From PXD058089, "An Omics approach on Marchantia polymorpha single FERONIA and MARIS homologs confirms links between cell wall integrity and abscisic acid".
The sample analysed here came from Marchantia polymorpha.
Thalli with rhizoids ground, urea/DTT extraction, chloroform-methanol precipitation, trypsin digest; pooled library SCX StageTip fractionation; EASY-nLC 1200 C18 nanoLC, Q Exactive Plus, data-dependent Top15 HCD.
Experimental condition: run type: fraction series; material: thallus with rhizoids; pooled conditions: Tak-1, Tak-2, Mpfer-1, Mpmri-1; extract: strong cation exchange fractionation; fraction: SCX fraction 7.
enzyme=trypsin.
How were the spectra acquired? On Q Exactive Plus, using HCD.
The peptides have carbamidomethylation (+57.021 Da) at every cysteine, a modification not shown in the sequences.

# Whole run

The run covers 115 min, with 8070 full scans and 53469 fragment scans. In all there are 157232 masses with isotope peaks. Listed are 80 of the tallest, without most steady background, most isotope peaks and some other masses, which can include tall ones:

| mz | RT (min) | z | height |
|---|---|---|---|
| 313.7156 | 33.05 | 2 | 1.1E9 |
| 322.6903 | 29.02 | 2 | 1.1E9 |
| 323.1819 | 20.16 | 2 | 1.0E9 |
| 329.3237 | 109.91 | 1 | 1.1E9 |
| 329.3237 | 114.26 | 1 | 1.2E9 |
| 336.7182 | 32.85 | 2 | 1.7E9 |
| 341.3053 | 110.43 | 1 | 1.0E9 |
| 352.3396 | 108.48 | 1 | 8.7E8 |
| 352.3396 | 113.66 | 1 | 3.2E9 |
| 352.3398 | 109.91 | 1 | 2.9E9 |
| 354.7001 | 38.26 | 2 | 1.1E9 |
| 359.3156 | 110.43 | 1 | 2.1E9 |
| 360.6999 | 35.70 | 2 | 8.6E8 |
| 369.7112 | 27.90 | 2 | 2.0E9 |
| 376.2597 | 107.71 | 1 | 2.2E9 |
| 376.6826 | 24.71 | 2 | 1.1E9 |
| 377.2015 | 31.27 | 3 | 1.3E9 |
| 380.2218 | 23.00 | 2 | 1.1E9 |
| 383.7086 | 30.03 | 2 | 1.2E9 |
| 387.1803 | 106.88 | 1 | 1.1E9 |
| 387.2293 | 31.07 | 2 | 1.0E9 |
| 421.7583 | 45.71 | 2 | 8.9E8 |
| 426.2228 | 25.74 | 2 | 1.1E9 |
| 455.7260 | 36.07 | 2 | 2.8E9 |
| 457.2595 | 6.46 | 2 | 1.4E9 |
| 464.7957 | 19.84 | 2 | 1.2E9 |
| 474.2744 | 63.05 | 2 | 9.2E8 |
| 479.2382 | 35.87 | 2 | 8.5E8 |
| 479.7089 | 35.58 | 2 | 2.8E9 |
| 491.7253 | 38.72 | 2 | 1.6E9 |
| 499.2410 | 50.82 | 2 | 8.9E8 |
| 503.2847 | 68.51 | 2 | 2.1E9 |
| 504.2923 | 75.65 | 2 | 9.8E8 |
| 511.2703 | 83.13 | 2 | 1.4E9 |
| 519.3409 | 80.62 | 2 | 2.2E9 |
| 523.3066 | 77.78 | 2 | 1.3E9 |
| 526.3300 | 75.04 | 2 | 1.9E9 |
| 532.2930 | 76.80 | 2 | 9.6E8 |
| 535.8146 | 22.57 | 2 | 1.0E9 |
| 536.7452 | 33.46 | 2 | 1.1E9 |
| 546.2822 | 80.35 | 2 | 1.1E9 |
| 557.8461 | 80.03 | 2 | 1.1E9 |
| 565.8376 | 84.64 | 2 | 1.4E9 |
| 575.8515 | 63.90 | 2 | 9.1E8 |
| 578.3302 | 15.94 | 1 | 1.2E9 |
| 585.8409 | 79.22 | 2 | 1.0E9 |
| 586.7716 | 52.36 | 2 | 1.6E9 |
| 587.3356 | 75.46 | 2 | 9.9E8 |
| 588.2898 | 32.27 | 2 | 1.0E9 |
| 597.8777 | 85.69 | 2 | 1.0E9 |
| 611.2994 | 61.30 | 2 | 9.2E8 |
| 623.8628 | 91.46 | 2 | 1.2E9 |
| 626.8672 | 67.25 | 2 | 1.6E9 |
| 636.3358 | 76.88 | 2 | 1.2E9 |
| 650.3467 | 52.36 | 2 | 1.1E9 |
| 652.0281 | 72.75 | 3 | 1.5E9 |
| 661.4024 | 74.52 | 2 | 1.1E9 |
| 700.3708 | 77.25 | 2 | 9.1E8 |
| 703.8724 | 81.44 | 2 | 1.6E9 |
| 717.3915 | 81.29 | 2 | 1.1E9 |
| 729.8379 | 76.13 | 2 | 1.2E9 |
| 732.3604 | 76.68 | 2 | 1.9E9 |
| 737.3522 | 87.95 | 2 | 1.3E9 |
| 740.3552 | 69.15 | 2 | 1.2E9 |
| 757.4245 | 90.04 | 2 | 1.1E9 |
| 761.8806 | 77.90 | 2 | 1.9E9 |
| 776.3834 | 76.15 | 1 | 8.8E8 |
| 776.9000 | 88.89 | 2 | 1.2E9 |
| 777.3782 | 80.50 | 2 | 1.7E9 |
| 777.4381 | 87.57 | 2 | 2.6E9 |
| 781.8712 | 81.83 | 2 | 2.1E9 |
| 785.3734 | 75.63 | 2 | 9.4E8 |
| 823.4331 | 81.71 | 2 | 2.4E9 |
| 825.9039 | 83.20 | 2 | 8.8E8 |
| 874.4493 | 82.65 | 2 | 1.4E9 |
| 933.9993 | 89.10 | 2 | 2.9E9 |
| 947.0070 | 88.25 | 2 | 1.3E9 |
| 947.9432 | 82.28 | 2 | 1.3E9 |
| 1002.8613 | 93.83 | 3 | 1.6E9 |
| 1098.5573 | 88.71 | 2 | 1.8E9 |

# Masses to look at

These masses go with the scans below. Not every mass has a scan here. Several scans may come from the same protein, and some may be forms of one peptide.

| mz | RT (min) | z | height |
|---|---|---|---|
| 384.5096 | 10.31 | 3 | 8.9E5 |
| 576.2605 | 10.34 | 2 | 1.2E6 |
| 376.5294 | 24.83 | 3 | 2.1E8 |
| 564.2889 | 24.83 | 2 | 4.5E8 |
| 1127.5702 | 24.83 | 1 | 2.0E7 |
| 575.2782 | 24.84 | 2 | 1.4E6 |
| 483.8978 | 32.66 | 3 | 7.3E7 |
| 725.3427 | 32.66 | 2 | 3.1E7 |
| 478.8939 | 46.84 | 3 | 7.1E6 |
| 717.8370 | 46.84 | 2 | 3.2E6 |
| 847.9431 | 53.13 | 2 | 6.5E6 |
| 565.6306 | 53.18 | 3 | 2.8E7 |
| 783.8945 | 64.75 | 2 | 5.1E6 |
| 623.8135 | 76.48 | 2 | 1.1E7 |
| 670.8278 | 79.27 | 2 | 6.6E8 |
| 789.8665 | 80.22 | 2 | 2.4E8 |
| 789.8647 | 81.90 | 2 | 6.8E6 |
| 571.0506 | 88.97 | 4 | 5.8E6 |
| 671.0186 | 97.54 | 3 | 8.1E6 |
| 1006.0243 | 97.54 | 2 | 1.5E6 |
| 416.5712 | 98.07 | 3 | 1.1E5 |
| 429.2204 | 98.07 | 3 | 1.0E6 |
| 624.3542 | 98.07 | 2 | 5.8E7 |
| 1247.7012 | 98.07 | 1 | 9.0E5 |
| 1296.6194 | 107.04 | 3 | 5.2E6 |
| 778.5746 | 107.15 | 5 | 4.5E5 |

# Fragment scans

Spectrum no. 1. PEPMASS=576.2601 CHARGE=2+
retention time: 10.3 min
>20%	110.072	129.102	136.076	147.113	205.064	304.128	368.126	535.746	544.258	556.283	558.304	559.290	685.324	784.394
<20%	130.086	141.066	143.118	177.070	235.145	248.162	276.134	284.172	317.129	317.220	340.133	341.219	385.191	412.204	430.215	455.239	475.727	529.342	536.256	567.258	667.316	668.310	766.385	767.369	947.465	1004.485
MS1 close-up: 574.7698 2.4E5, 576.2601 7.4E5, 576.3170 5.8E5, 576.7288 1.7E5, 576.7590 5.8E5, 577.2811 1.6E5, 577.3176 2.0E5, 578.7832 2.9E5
Top hit: M(+15.99)GYVETGNHK, probability 99%
Protein: Aminomethyltransferase, mitochondrial (AXG93_1474s1190, A0A176WBQ4)
Matched peaks:
147.113 → y1
284.172 → y2
455.239 → y4
556.283 → y5
685.324 → y6
784.394 → y7
947.465 → y8
1004.485 → y9
205.064 → b2
368.126 → b3
129.102 → y1-H2O
130.086 → y1-NH3
667.316 → y6-H2O
766.385 → y7-H2O
767.369 → y7-NH3
141.066 → b2-CH4SO
304.128 → b3-CH4SO
177.070 → a2
340.133 → a3
544.258 → p-CH4SO^2
567.258 → p-H2O^2
110.072 → immonium H
136.076 → immonium Y

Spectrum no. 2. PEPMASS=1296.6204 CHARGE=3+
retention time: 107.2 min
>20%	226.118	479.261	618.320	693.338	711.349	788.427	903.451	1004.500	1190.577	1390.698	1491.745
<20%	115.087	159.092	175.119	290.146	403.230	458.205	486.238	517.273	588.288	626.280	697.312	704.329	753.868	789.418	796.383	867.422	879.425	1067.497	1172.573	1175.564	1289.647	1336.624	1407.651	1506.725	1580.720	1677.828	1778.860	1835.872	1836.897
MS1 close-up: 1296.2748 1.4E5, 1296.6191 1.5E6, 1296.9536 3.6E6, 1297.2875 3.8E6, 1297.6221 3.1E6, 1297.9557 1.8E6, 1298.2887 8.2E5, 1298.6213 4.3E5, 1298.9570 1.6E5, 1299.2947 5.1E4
Top hit: MTPQPGVPAEEAGAAVAAESSTGTWTTVWTDGLTNLDR, probability 99%
Protein: a variant or close relative of Ribulose bisphosphate carboxylase large chain (rbcL, P06292)
Matched peaks:
175.119 → y1
290.146 → y2
403.230 → y3
517.273 → y4
618.320 → y5
788.427 → y7
903.451 → y8
1004.500 → y9
1190.577 → y10
1289.647 → y11
1390.698 → y12
1491.745 → y13
1677.828 → y14
1778.860 → y15
1835.872 → y16
458.205 → b4
711.349 → b7
1336.624 → b14
1407.651 → b15
1506.725 → b16
1172.573 → y10-H2O
693.338 → b7-H2O
226.118 → internal PQ
479.261 → internal PQPGV
159.092 → immonium W

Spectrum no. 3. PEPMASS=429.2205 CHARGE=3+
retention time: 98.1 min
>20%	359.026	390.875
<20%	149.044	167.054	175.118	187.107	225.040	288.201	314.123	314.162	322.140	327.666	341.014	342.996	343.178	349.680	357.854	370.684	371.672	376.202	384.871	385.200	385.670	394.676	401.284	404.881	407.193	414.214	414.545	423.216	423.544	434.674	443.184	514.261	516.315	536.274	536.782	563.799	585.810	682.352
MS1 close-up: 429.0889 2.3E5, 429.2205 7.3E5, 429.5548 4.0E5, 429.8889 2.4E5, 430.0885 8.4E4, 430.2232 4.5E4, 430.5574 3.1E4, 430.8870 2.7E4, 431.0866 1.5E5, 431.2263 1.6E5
Top hit: DVTLGFVDLLR with a calcium ion in place of two protons (+37.947 Da); the site is not settled, probability 80%; DVWDHMTLLR, probability 5%
The fragments do not clearly separate these candidates.
Protein: a variant or close relative of Ribulose bisphosphate carboxylase large chain (rbcL, P06292), if the peptide is right
Matched peaks (first sequence):
175.118 → y1
288.201 → y2
401.284 → y3
536.274 → y9^2
357.854 → y9^3
585.810 → y10^2
390.875 → y10^3
187.107 → a2
423.216 → p-H2O^3
423.544 → p-NH3^3

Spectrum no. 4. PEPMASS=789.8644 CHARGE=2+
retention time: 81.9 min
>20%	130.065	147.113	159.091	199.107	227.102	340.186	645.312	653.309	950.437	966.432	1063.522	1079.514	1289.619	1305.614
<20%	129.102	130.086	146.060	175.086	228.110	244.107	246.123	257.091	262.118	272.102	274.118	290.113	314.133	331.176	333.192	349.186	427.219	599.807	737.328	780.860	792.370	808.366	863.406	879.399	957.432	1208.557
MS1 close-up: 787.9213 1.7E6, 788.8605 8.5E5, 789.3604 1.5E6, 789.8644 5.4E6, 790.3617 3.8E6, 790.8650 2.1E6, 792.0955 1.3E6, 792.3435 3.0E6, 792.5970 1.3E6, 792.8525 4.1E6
Top hit: no reliable match

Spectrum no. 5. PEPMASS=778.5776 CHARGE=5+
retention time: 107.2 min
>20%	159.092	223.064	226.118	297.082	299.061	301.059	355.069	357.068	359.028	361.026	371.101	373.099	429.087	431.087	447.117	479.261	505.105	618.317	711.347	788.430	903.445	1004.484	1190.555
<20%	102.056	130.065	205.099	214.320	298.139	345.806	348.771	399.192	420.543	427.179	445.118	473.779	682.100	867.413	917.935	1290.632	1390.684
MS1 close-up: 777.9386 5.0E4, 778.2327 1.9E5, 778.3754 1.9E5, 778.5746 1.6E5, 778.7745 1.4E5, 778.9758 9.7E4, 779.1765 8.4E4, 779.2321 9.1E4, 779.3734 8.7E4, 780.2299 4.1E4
Top hit: MTPQPGVPAEEAGAAVAAESSTGTWTTVWTDGLTNLDR with an M+1 precursor, probability 60%; none of these, probability 40%
Protein: a variant or close relative of Ribulose bisphosphate carboxylase large chain (rbcL, P06292), if the peptide is right
Matched peaks:
618.317 → y5
788.430 → y7
903.445 → y8
1004.484 → y9
1390.684 → y12
711.347 → b7
1190.555 → b12-H2O
205.099 → a2
298.139 → internal PAE
427.179 → internal PAEE
479.261 → internal PQPGV
159.092 → immonium W

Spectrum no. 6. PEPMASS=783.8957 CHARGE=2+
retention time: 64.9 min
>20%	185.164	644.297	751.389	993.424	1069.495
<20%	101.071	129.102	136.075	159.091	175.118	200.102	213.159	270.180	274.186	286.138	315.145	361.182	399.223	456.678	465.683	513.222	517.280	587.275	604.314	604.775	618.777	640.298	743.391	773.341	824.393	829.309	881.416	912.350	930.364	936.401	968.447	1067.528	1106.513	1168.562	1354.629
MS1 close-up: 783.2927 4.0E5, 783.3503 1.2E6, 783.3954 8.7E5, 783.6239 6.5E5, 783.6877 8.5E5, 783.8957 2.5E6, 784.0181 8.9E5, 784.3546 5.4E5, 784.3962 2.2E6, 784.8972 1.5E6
Top hit: VIGEVTSGGYSPCLK, probability 99%
Protein: Aminomethyltransferase, mitochondrial (AXG93_1474s1190, A0A176WBQ4)
Matched peaks:
517.280 → y4
604.314 → y5
824.393 → y7
881.416 → y8
968.447 → y9
1069.495 → y10
1168.562 → y11
1354.629 → y13
213.159 → b2
270.180 → b3
399.223 → b4
743.391 → b8
129.102 → y1-H2O
640.298 → y12-H2O^2
185.164 → a2
286.138 → internal GEV
136.075 → immonium Y

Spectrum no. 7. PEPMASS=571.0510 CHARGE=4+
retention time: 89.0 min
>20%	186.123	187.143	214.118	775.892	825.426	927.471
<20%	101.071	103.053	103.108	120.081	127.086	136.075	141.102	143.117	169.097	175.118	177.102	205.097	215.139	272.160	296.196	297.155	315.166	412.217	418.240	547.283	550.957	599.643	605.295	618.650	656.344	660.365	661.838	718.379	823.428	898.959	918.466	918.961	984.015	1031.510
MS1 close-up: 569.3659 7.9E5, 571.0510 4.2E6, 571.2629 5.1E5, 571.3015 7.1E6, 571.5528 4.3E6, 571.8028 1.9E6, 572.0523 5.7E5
Top hit: NVTLGFVDLLRDDYIEKDR, probability 99%
Protein: a variant or close relative of Ribulose bisphosphate carboxylase large chain (rbcL, P06292)
Matched peaks:
175.118 → y1
418.240 → y3
547.283 → y4
660.365 → y5
823.428 → y6
412.217 → y6^2
605.295 → y9^2
661.838 → y10^2
718.379 → y11^2
775.892 → y12^2
825.426 → y13^2
898.959 → y14^2
599.643 → y14^3
927.471 → y15^2
618.650 → y15^3
984.015 → y16^2
656.344 → y16^3
214.118 → b2
315.166 → b3
918.466 → y15-H2O^2
918.961 → y15-NH3^2
297.155 → b3-H2O
186.123 → a2
177.102 → internal GF-CO
187.143 → internal TL-CO
205.097 → internal GF
215.139 → internal TL
272.160 → internal TLG
120.081 → immonium F
136.075 → immonium Y

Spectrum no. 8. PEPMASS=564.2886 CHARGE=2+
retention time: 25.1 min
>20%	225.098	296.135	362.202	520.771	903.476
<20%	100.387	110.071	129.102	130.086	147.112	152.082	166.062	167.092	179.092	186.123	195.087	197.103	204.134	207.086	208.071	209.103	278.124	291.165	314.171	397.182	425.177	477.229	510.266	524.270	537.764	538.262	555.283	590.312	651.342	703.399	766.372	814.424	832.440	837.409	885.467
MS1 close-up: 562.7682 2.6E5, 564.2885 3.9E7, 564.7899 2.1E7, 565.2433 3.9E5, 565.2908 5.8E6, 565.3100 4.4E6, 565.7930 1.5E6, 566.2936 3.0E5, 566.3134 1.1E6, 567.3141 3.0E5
Top hit: SHAEILDASGK, probability 99%
Protein: Aminomethyltransferase, mitochondrial (AXG93_1474s1190, A0A176WBQ4)
Matched peaks:
147.112 → y1
204.134 → y2
291.165 → y3
362.202 → y4
477.229 → y5
590.312 → y6
703.399 → y7
832.440 → y8
903.476 → y9
520.771 → y10^2
225.098 → b2
296.135 → b3
425.177 → b4
538.262 → b5
651.342 → b6
766.372 → b7
837.409 → b8
129.102 → y1-H2O
130.086 → y1-NH3
186.123 → y2-H2O
814.424 → y8-H2O
885.467 → y9-H2O
207.086 → b2-H2O
278.124 → b3-H2O
197.103 → a2
397.182 → a4
510.266 → a5
555.283 → p-H2O^2
209.103 → internal HA
314.171 → internal AEI
110.071 → immonium H

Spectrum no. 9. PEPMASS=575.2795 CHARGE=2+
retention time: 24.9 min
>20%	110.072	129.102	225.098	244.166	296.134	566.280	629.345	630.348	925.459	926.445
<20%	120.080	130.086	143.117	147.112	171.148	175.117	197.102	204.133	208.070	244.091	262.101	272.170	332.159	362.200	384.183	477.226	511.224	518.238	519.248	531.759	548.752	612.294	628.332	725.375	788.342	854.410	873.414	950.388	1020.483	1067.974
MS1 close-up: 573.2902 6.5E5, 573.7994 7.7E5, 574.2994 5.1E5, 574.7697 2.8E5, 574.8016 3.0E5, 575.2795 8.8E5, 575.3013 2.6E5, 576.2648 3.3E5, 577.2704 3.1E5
Compared with scan 8, this peptide measures about 21.98 Da heavier. Recurring here: that scan's b2, b3, y1, y2 and y4. Moved by the same mass: scan 8's b7 to 788.342, y6 to 612.294, y7 to 725.375, y8 to 854.410, y9 to 925.459.
Top hit: SHAEILDASGK with a sodium ion in place of a proton (+21.982 Da) (unlocalised), probability 90%
Protein: Aminomethyltransferase, mitochondrial (AXG93_1474s1190, A0A176WBQ4)
Matched peaks:
147.112 → y1
204.133 → y2
362.200 → y4
612.294 → y6
725.375 → y7
854.410 → y8
925.459 → y9
531.759 → y10^2
225.098 → b2
296.134 → b3
788.342 → b7
129.102 → y1-H2O
130.086 → y1-NH3
197.102 → a2
110.072 → immonium H

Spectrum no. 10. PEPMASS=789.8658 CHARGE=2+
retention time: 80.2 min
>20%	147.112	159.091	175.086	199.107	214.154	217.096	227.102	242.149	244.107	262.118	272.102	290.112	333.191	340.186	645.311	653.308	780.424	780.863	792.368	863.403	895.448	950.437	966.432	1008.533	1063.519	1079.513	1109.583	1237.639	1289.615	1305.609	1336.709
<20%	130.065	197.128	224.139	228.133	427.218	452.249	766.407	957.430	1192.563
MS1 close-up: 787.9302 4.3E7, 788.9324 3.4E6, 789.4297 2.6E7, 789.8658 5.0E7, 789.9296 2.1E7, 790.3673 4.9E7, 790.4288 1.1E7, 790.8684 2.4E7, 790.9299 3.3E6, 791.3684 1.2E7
Top hit: W(+15.99)SPELSAACEVWK, probability 75%; none of these, probability 25%
Protein: a variant or close relative of Ribulose bisphosphate carboxylase large chain (rbcL, P06292), if the peptide is right
Matched peaks:
147.112 → y1
333.191 → y2
792.368 → y6
863.403 → y7
950.437 → y8
1063.519 → y9
1192.563 → y10
1289.615 → y11
645.311 → y11^2
290.112 → b2
272.102 → b2-H2O
175.086 → a1
262.118 → a2
780.863 → p-H2O^2
199.107 → internal PE-CO
227.102 → internal PE
340.186 → internal PEL
427.218 → internal SPEL
159.091 → immonium W

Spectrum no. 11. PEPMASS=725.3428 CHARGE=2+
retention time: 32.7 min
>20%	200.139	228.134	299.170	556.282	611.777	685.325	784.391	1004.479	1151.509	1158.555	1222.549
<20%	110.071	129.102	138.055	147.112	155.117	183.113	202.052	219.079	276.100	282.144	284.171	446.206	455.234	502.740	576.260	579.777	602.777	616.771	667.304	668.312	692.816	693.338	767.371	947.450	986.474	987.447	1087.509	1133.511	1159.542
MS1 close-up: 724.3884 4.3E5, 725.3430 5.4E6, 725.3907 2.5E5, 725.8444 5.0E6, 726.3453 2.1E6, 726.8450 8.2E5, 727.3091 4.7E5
Relative to scan 1, this peptide measures about 298.17 Da heavier. Shared peaks include that scan's y1, y2, y4, y5, y6, y7, y8 and y9.
Top hit: NIAM(+15.99)GYVETGNHK, probability 99%
Protein: Aminomethyltransferase, mitochondrial (AXG93_1474s1190, A0A176WBQ4)
Matched peaks:
147.112 → y1
284.171 → y2
455.234 → y4
556.282 → y5
685.325 → y6
784.391 → y7
947.450 → y8
1004.479 → y9
502.740 → y9^2
1151.509 → y10
576.260 → y10^2
1222.549 → y11
611.777 → y11^2
228.134 → b2
299.170 → b3
446.206 → b4
129.102 → y1-H2O
767.371 → y7-NH3
986.474 → y9-H2O
987.447 → y9-NH3
1087.509 → y10-CH4SO
1158.555 → y11-CH4SO
579.777 → y11-CH4SO^2
602.777 → y11-H2O^2
282.144 → b3-NH3
200.139 → a2
693.338 → p-CH4SO^2
219.079 → internal AM(+15.99)
276.100 → internal AM(+15.99)G
110.071 → immonium H

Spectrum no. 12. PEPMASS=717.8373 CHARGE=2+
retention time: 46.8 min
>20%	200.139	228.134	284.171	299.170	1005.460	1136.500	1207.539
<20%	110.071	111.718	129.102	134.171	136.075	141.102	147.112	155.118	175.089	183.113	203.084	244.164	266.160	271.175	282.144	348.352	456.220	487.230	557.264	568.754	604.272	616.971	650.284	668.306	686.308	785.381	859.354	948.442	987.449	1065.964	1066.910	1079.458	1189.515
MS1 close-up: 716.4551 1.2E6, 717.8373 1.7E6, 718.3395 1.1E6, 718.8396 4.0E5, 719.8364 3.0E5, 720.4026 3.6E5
Against scan 11, the neutral mass is about 15.01 Da lighter. Recurring here: that scan's b2, b3, y1 and y2. Moved by the same mass, divided by the ion's charge: that scan's y10 to 1136.500, y10^2 to 568.754, y11 to 1207.539, y11^2 to 604.272.
Top hit: NIAMGYVETGN(+0.98)HK, probability 98%
Protein: Aminomethyltransferase, mitochondrial (AXG93_1474s1190, A0A176WBQ4)
Matched peaks:
147.112 → y1
284.171 → y2
456.220 → y4
557.264 → y5
686.308 → y6
785.381 → y7
948.442 → y8
1005.460 → y9
1136.500 → y10
568.754 → y10^2
1207.539 → y11
604.272 → y11^2
228.134 → b2
299.170 → b3
487.230 → b5
129.102 → y1-H2O
266.160 → y2-H2O
987.449 → y9-H2O
282.144 → b3-NH3
200.139 → a2
271.175 → a3
175.089 → internal AM-CO
203.084 → internal AM
110.071 → immonium H
136.075 → immonium Y

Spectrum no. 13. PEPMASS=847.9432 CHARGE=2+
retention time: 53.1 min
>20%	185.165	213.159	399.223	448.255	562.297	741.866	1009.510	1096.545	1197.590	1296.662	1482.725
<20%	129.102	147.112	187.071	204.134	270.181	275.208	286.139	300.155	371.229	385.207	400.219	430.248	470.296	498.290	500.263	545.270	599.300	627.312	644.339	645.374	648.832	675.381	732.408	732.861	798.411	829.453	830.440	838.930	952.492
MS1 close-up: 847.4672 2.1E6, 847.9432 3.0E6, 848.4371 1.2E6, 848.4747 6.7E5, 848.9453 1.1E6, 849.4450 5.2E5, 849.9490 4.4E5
Relative to scan 6, this peptide measures about 128.10 Da heavier. Recurring here: scan 6's b2, b3 and b4. Moved by the same mass: scan 6's y4 to 645.374 (y5 here), y5 to 732.408 (y6 here), y7 to 952.492 (y8 here), y8 to 1009.510 (y9 here), y9 to 1096.545 (y10 here).
Top hit: VIGEVTSGGYSPCLKK, probability 99%
Protein: Aminomethyltransferase, mitochondrial (AXG93_1474s1190, A0A176WBQ4)
Matched peaks:
147.112 → y1
275.208 → y2
645.374 → y5
732.408 → y6
952.492 → y8
1009.510 → y9
1096.545 → y10
1197.590 → y11
599.300 → y11^2
1296.662 → y12
648.832 → y12^2
1482.725 → y14
741.866 → y14^2
798.411 → y15^2
213.159 → b2
270.181 → b3
399.223 → b4
498.290 → b5
129.102 → y1-H2O
732.861 → y14-H2O^2
185.165 → a2
371.229 → a4
470.296 → a5
838.930 → p-H2O^2
187.071 → internal GE
286.139 → internal GEV
300.155 → internal IGE

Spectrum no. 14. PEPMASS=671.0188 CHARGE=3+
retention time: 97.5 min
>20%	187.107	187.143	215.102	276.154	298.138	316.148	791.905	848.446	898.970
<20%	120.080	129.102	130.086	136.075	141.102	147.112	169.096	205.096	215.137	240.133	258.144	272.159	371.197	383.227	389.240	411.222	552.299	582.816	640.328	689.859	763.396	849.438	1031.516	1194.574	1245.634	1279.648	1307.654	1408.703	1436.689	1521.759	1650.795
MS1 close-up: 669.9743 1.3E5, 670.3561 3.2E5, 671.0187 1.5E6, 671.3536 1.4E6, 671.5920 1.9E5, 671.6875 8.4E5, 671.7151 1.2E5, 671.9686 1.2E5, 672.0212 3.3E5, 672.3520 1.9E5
Top hit: DVTLGFVDLLRDDYIEK, probability 99%
Protein: a variant or close relative of Ribulose bisphosphate carboxylase large chain (rbcL, P06292)
Matched peaks:
147.112 → y1
276.154 → y2
389.240 → y3
552.299 → y4
582.816 → y9^2
1279.648 → y10
640.328 → y10^2
689.859 → y11^2
763.396 → y12^2
791.905 → y13^2
848.446 → y14^2
898.970 → y15^2
215.102 → b2
316.148 → b3
129.102 → y1-H2O
130.086 → y1-NH3
258.144 → y2-H2O
298.138 → b3-H2O
411.222 → b4-H2O
187.107 → a2
187.143 → internal TL-CO
205.096 → internal GF
215.137 → internal TL
272.159 → internal TLG
120.080 → immonium F
136.075 → immonium Y

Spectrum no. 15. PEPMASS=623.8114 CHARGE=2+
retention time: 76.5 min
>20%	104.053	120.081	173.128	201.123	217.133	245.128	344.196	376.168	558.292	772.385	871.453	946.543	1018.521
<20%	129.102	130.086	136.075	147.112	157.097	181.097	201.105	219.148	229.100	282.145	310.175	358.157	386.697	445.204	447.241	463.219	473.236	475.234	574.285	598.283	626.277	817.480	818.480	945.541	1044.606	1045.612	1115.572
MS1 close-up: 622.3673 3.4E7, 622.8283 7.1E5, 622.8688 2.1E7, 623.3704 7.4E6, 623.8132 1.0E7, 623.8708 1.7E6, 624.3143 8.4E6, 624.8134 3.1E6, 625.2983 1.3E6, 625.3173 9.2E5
Top hit: MPFVPTTYYK, probability 99%
Protein: Aminomethyltransferase, mitochondrial (AXG93_1474s1190, A0A176WBQ4)
Matched peaks:
147.112 → y1
310.175 → y2
473.236 → y3
574.285 → y4
772.385 → y6
386.697 → y6^2
871.453 → y7
1018.521 → y8
1115.572 → y9
558.292 → y9^2
229.100 → b2
376.168 → b3
475.234 → b4
129.102 → y1-H2O
130.086 → y1-NH3
358.157 → b3-H2O
201.105 → a2
447.241 → a4
217.133 → internal PF-CO
245.128 → internal PF
344.196 → internal PFV
463.219 → internal PTTY
626.277 → internal PTTYY
104.053 → immonium M
120.081 → immonium F
136.075 → immonium Y

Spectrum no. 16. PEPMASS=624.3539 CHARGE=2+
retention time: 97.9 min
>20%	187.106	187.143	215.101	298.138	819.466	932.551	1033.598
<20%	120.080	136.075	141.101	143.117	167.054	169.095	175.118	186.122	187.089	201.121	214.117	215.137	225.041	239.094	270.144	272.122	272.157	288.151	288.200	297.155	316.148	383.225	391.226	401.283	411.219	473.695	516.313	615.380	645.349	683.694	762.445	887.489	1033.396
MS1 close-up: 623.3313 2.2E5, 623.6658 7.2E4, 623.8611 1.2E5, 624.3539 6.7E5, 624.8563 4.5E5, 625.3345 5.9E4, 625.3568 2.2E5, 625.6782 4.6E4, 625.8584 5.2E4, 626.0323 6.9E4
Compared with scan 14, the neutral mass is about 763.34 Da lighter. The peaks in common include that scan's b2 and b3. Moved by the same mass: that scan's y10 to 516.313 (y4 here).
Top hit: DVTLGFVDLLR, probability 99%
Protein: a variant or close relative of Ribulose bisphosphate carboxylase large chain (rbcL, P06292)
Matched peaks:
175.118 → y1
288.200 → y2
401.283 → y3
516.313 → y4
615.380 → y5
762.445 → y6
819.466 → y7
932.551 → y8
1033.598 → y9
215.101 → b2
316.148 → b3
298.138 → b3-H2O
411.219 → b4-H2O
187.106 → a2
288.151 → a3
187.143 → internal TL-CO
201.121 → internal VT
215.137 → internal TL
272.157 → internal TLG
120.080 → immonium F

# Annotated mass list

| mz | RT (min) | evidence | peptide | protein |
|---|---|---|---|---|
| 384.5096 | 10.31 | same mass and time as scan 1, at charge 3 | M(+15.99)GYVETGNHK | Aminomethyltransferase, mitochondrial (A0A176WBQ4) |
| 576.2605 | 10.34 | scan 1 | M(+15.99)GYVETGNHK | Aminomethyltransferase, mitochondrial (A0A176WBQ4) |
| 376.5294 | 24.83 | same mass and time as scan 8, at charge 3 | SHAEILDASGK | Aminomethyltransferase, mitochondrial (A0A176WBQ4) |
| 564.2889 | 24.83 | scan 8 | SHAEILDASGK | Aminomethyltransferase, mitochondrial (A0A176WBQ4) |
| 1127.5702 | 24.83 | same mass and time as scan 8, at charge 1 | SHAEILDASGK | Aminomethyltransferase, mitochondrial (A0A176WBQ4) |
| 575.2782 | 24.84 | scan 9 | SHAEILDASGK, carrying a sodium ion in place of a proton (+21.982 Da) at an undetermined site | Aminomethyltransferase, mitochondrial (A0A176WBQ4) |
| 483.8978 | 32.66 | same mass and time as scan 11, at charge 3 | NIAM(+15.99)GYVETGNHK | Aminomethyltransferase, mitochondrial (A0A176WBQ4) |
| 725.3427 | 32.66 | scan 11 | NIAM(+15.99)GYVETGNHK | Aminomethyltransferase, mitochondrial (A0A176WBQ4) |
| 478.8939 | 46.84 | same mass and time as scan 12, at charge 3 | NIAMGYVETGN(+0.98)HK | Aminomethyltransferase, mitochondrial (A0A176WBQ4) |
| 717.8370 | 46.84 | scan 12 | NIAMGYVETGN(+0.98)HK | Aminomethyltransferase, mitochondrial (A0A176WBQ4) |
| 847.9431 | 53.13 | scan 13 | VIGEVTSGGYSPCLKK | Aminomethyltransferase, mitochondrial (A0A176WBQ4) |
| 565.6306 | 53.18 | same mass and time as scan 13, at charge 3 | VIGEVTSGGYSPCLKK | Aminomethyltransferase, mitochondrial (A0A176WBQ4) |
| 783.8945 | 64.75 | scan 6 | VIGEVTSGGYSPCLK | Aminomethyltransferase, mitochondrial (A0A176WBQ4) |
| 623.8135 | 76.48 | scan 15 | MPFVPTTYYK | Aminomethyltransferase, mitochondrial (A0A176WBQ4) |
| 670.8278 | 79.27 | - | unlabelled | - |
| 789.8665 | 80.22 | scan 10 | W(+15.99)SPELSAACEVWK (uncertain) | a variant or close relative of rbcL, if the peptide is right |
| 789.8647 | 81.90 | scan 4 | unlabelled | - |
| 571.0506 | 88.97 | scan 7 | NVTLGFVDLLRDDYIEKDR | a variant or close relative of rbcL |
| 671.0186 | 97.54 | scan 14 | DVTLGFVDLLRDDYIEK | a variant or close relative of rbcL |
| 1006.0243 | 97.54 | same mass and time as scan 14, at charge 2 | DVTLGFVDLLRDDYIEK | a variant or close relative of rbcL |
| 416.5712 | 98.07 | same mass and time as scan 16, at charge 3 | DVTLGFVDLLR | a variant or close relative of rbcL |
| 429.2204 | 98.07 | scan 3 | DVTLGFVDLLR with a calcium ion in place of two protons (+37.947 Da) (unlocalised) (uncertain) | a variant or close relative of rbcL, if the peptide is right |
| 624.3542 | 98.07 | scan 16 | DVTLGFVDLLR | a variant or close relative of rbcL |
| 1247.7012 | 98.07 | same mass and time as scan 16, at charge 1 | DVTLGFVDLLR | a variant or close relative of rbcL |
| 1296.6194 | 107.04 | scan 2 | MTPQPGVPAEEAGAAVAAESSTGTWTTVWTDGLTNLDR | a variant or close relative of rbcL |
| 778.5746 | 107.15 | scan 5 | MTPQPGVPAEEAGAAVAAESSTGTWTTVWTDGLTNLDR with an M+1 precursor (uncertain) | a variant or close relative of rbcL, if the peptide is right |

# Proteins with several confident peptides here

- Scans 1, 6, 8, 9, 11, 12, 13 and 15: 6 peptides of Aminomethyltransferase, mitochondrial (AXG93_1474s1190, A0A176WBQ4). These scans cover residues 764-803 and 824-833 of its 835 residues.
- Scans 2, 7, 14 and 16: 4 peptides of Ribulose bisphosphate carboxylase large chain (rbcL, P06292) or of its close relatives. Scans 3, 5 and 10 may belong here too.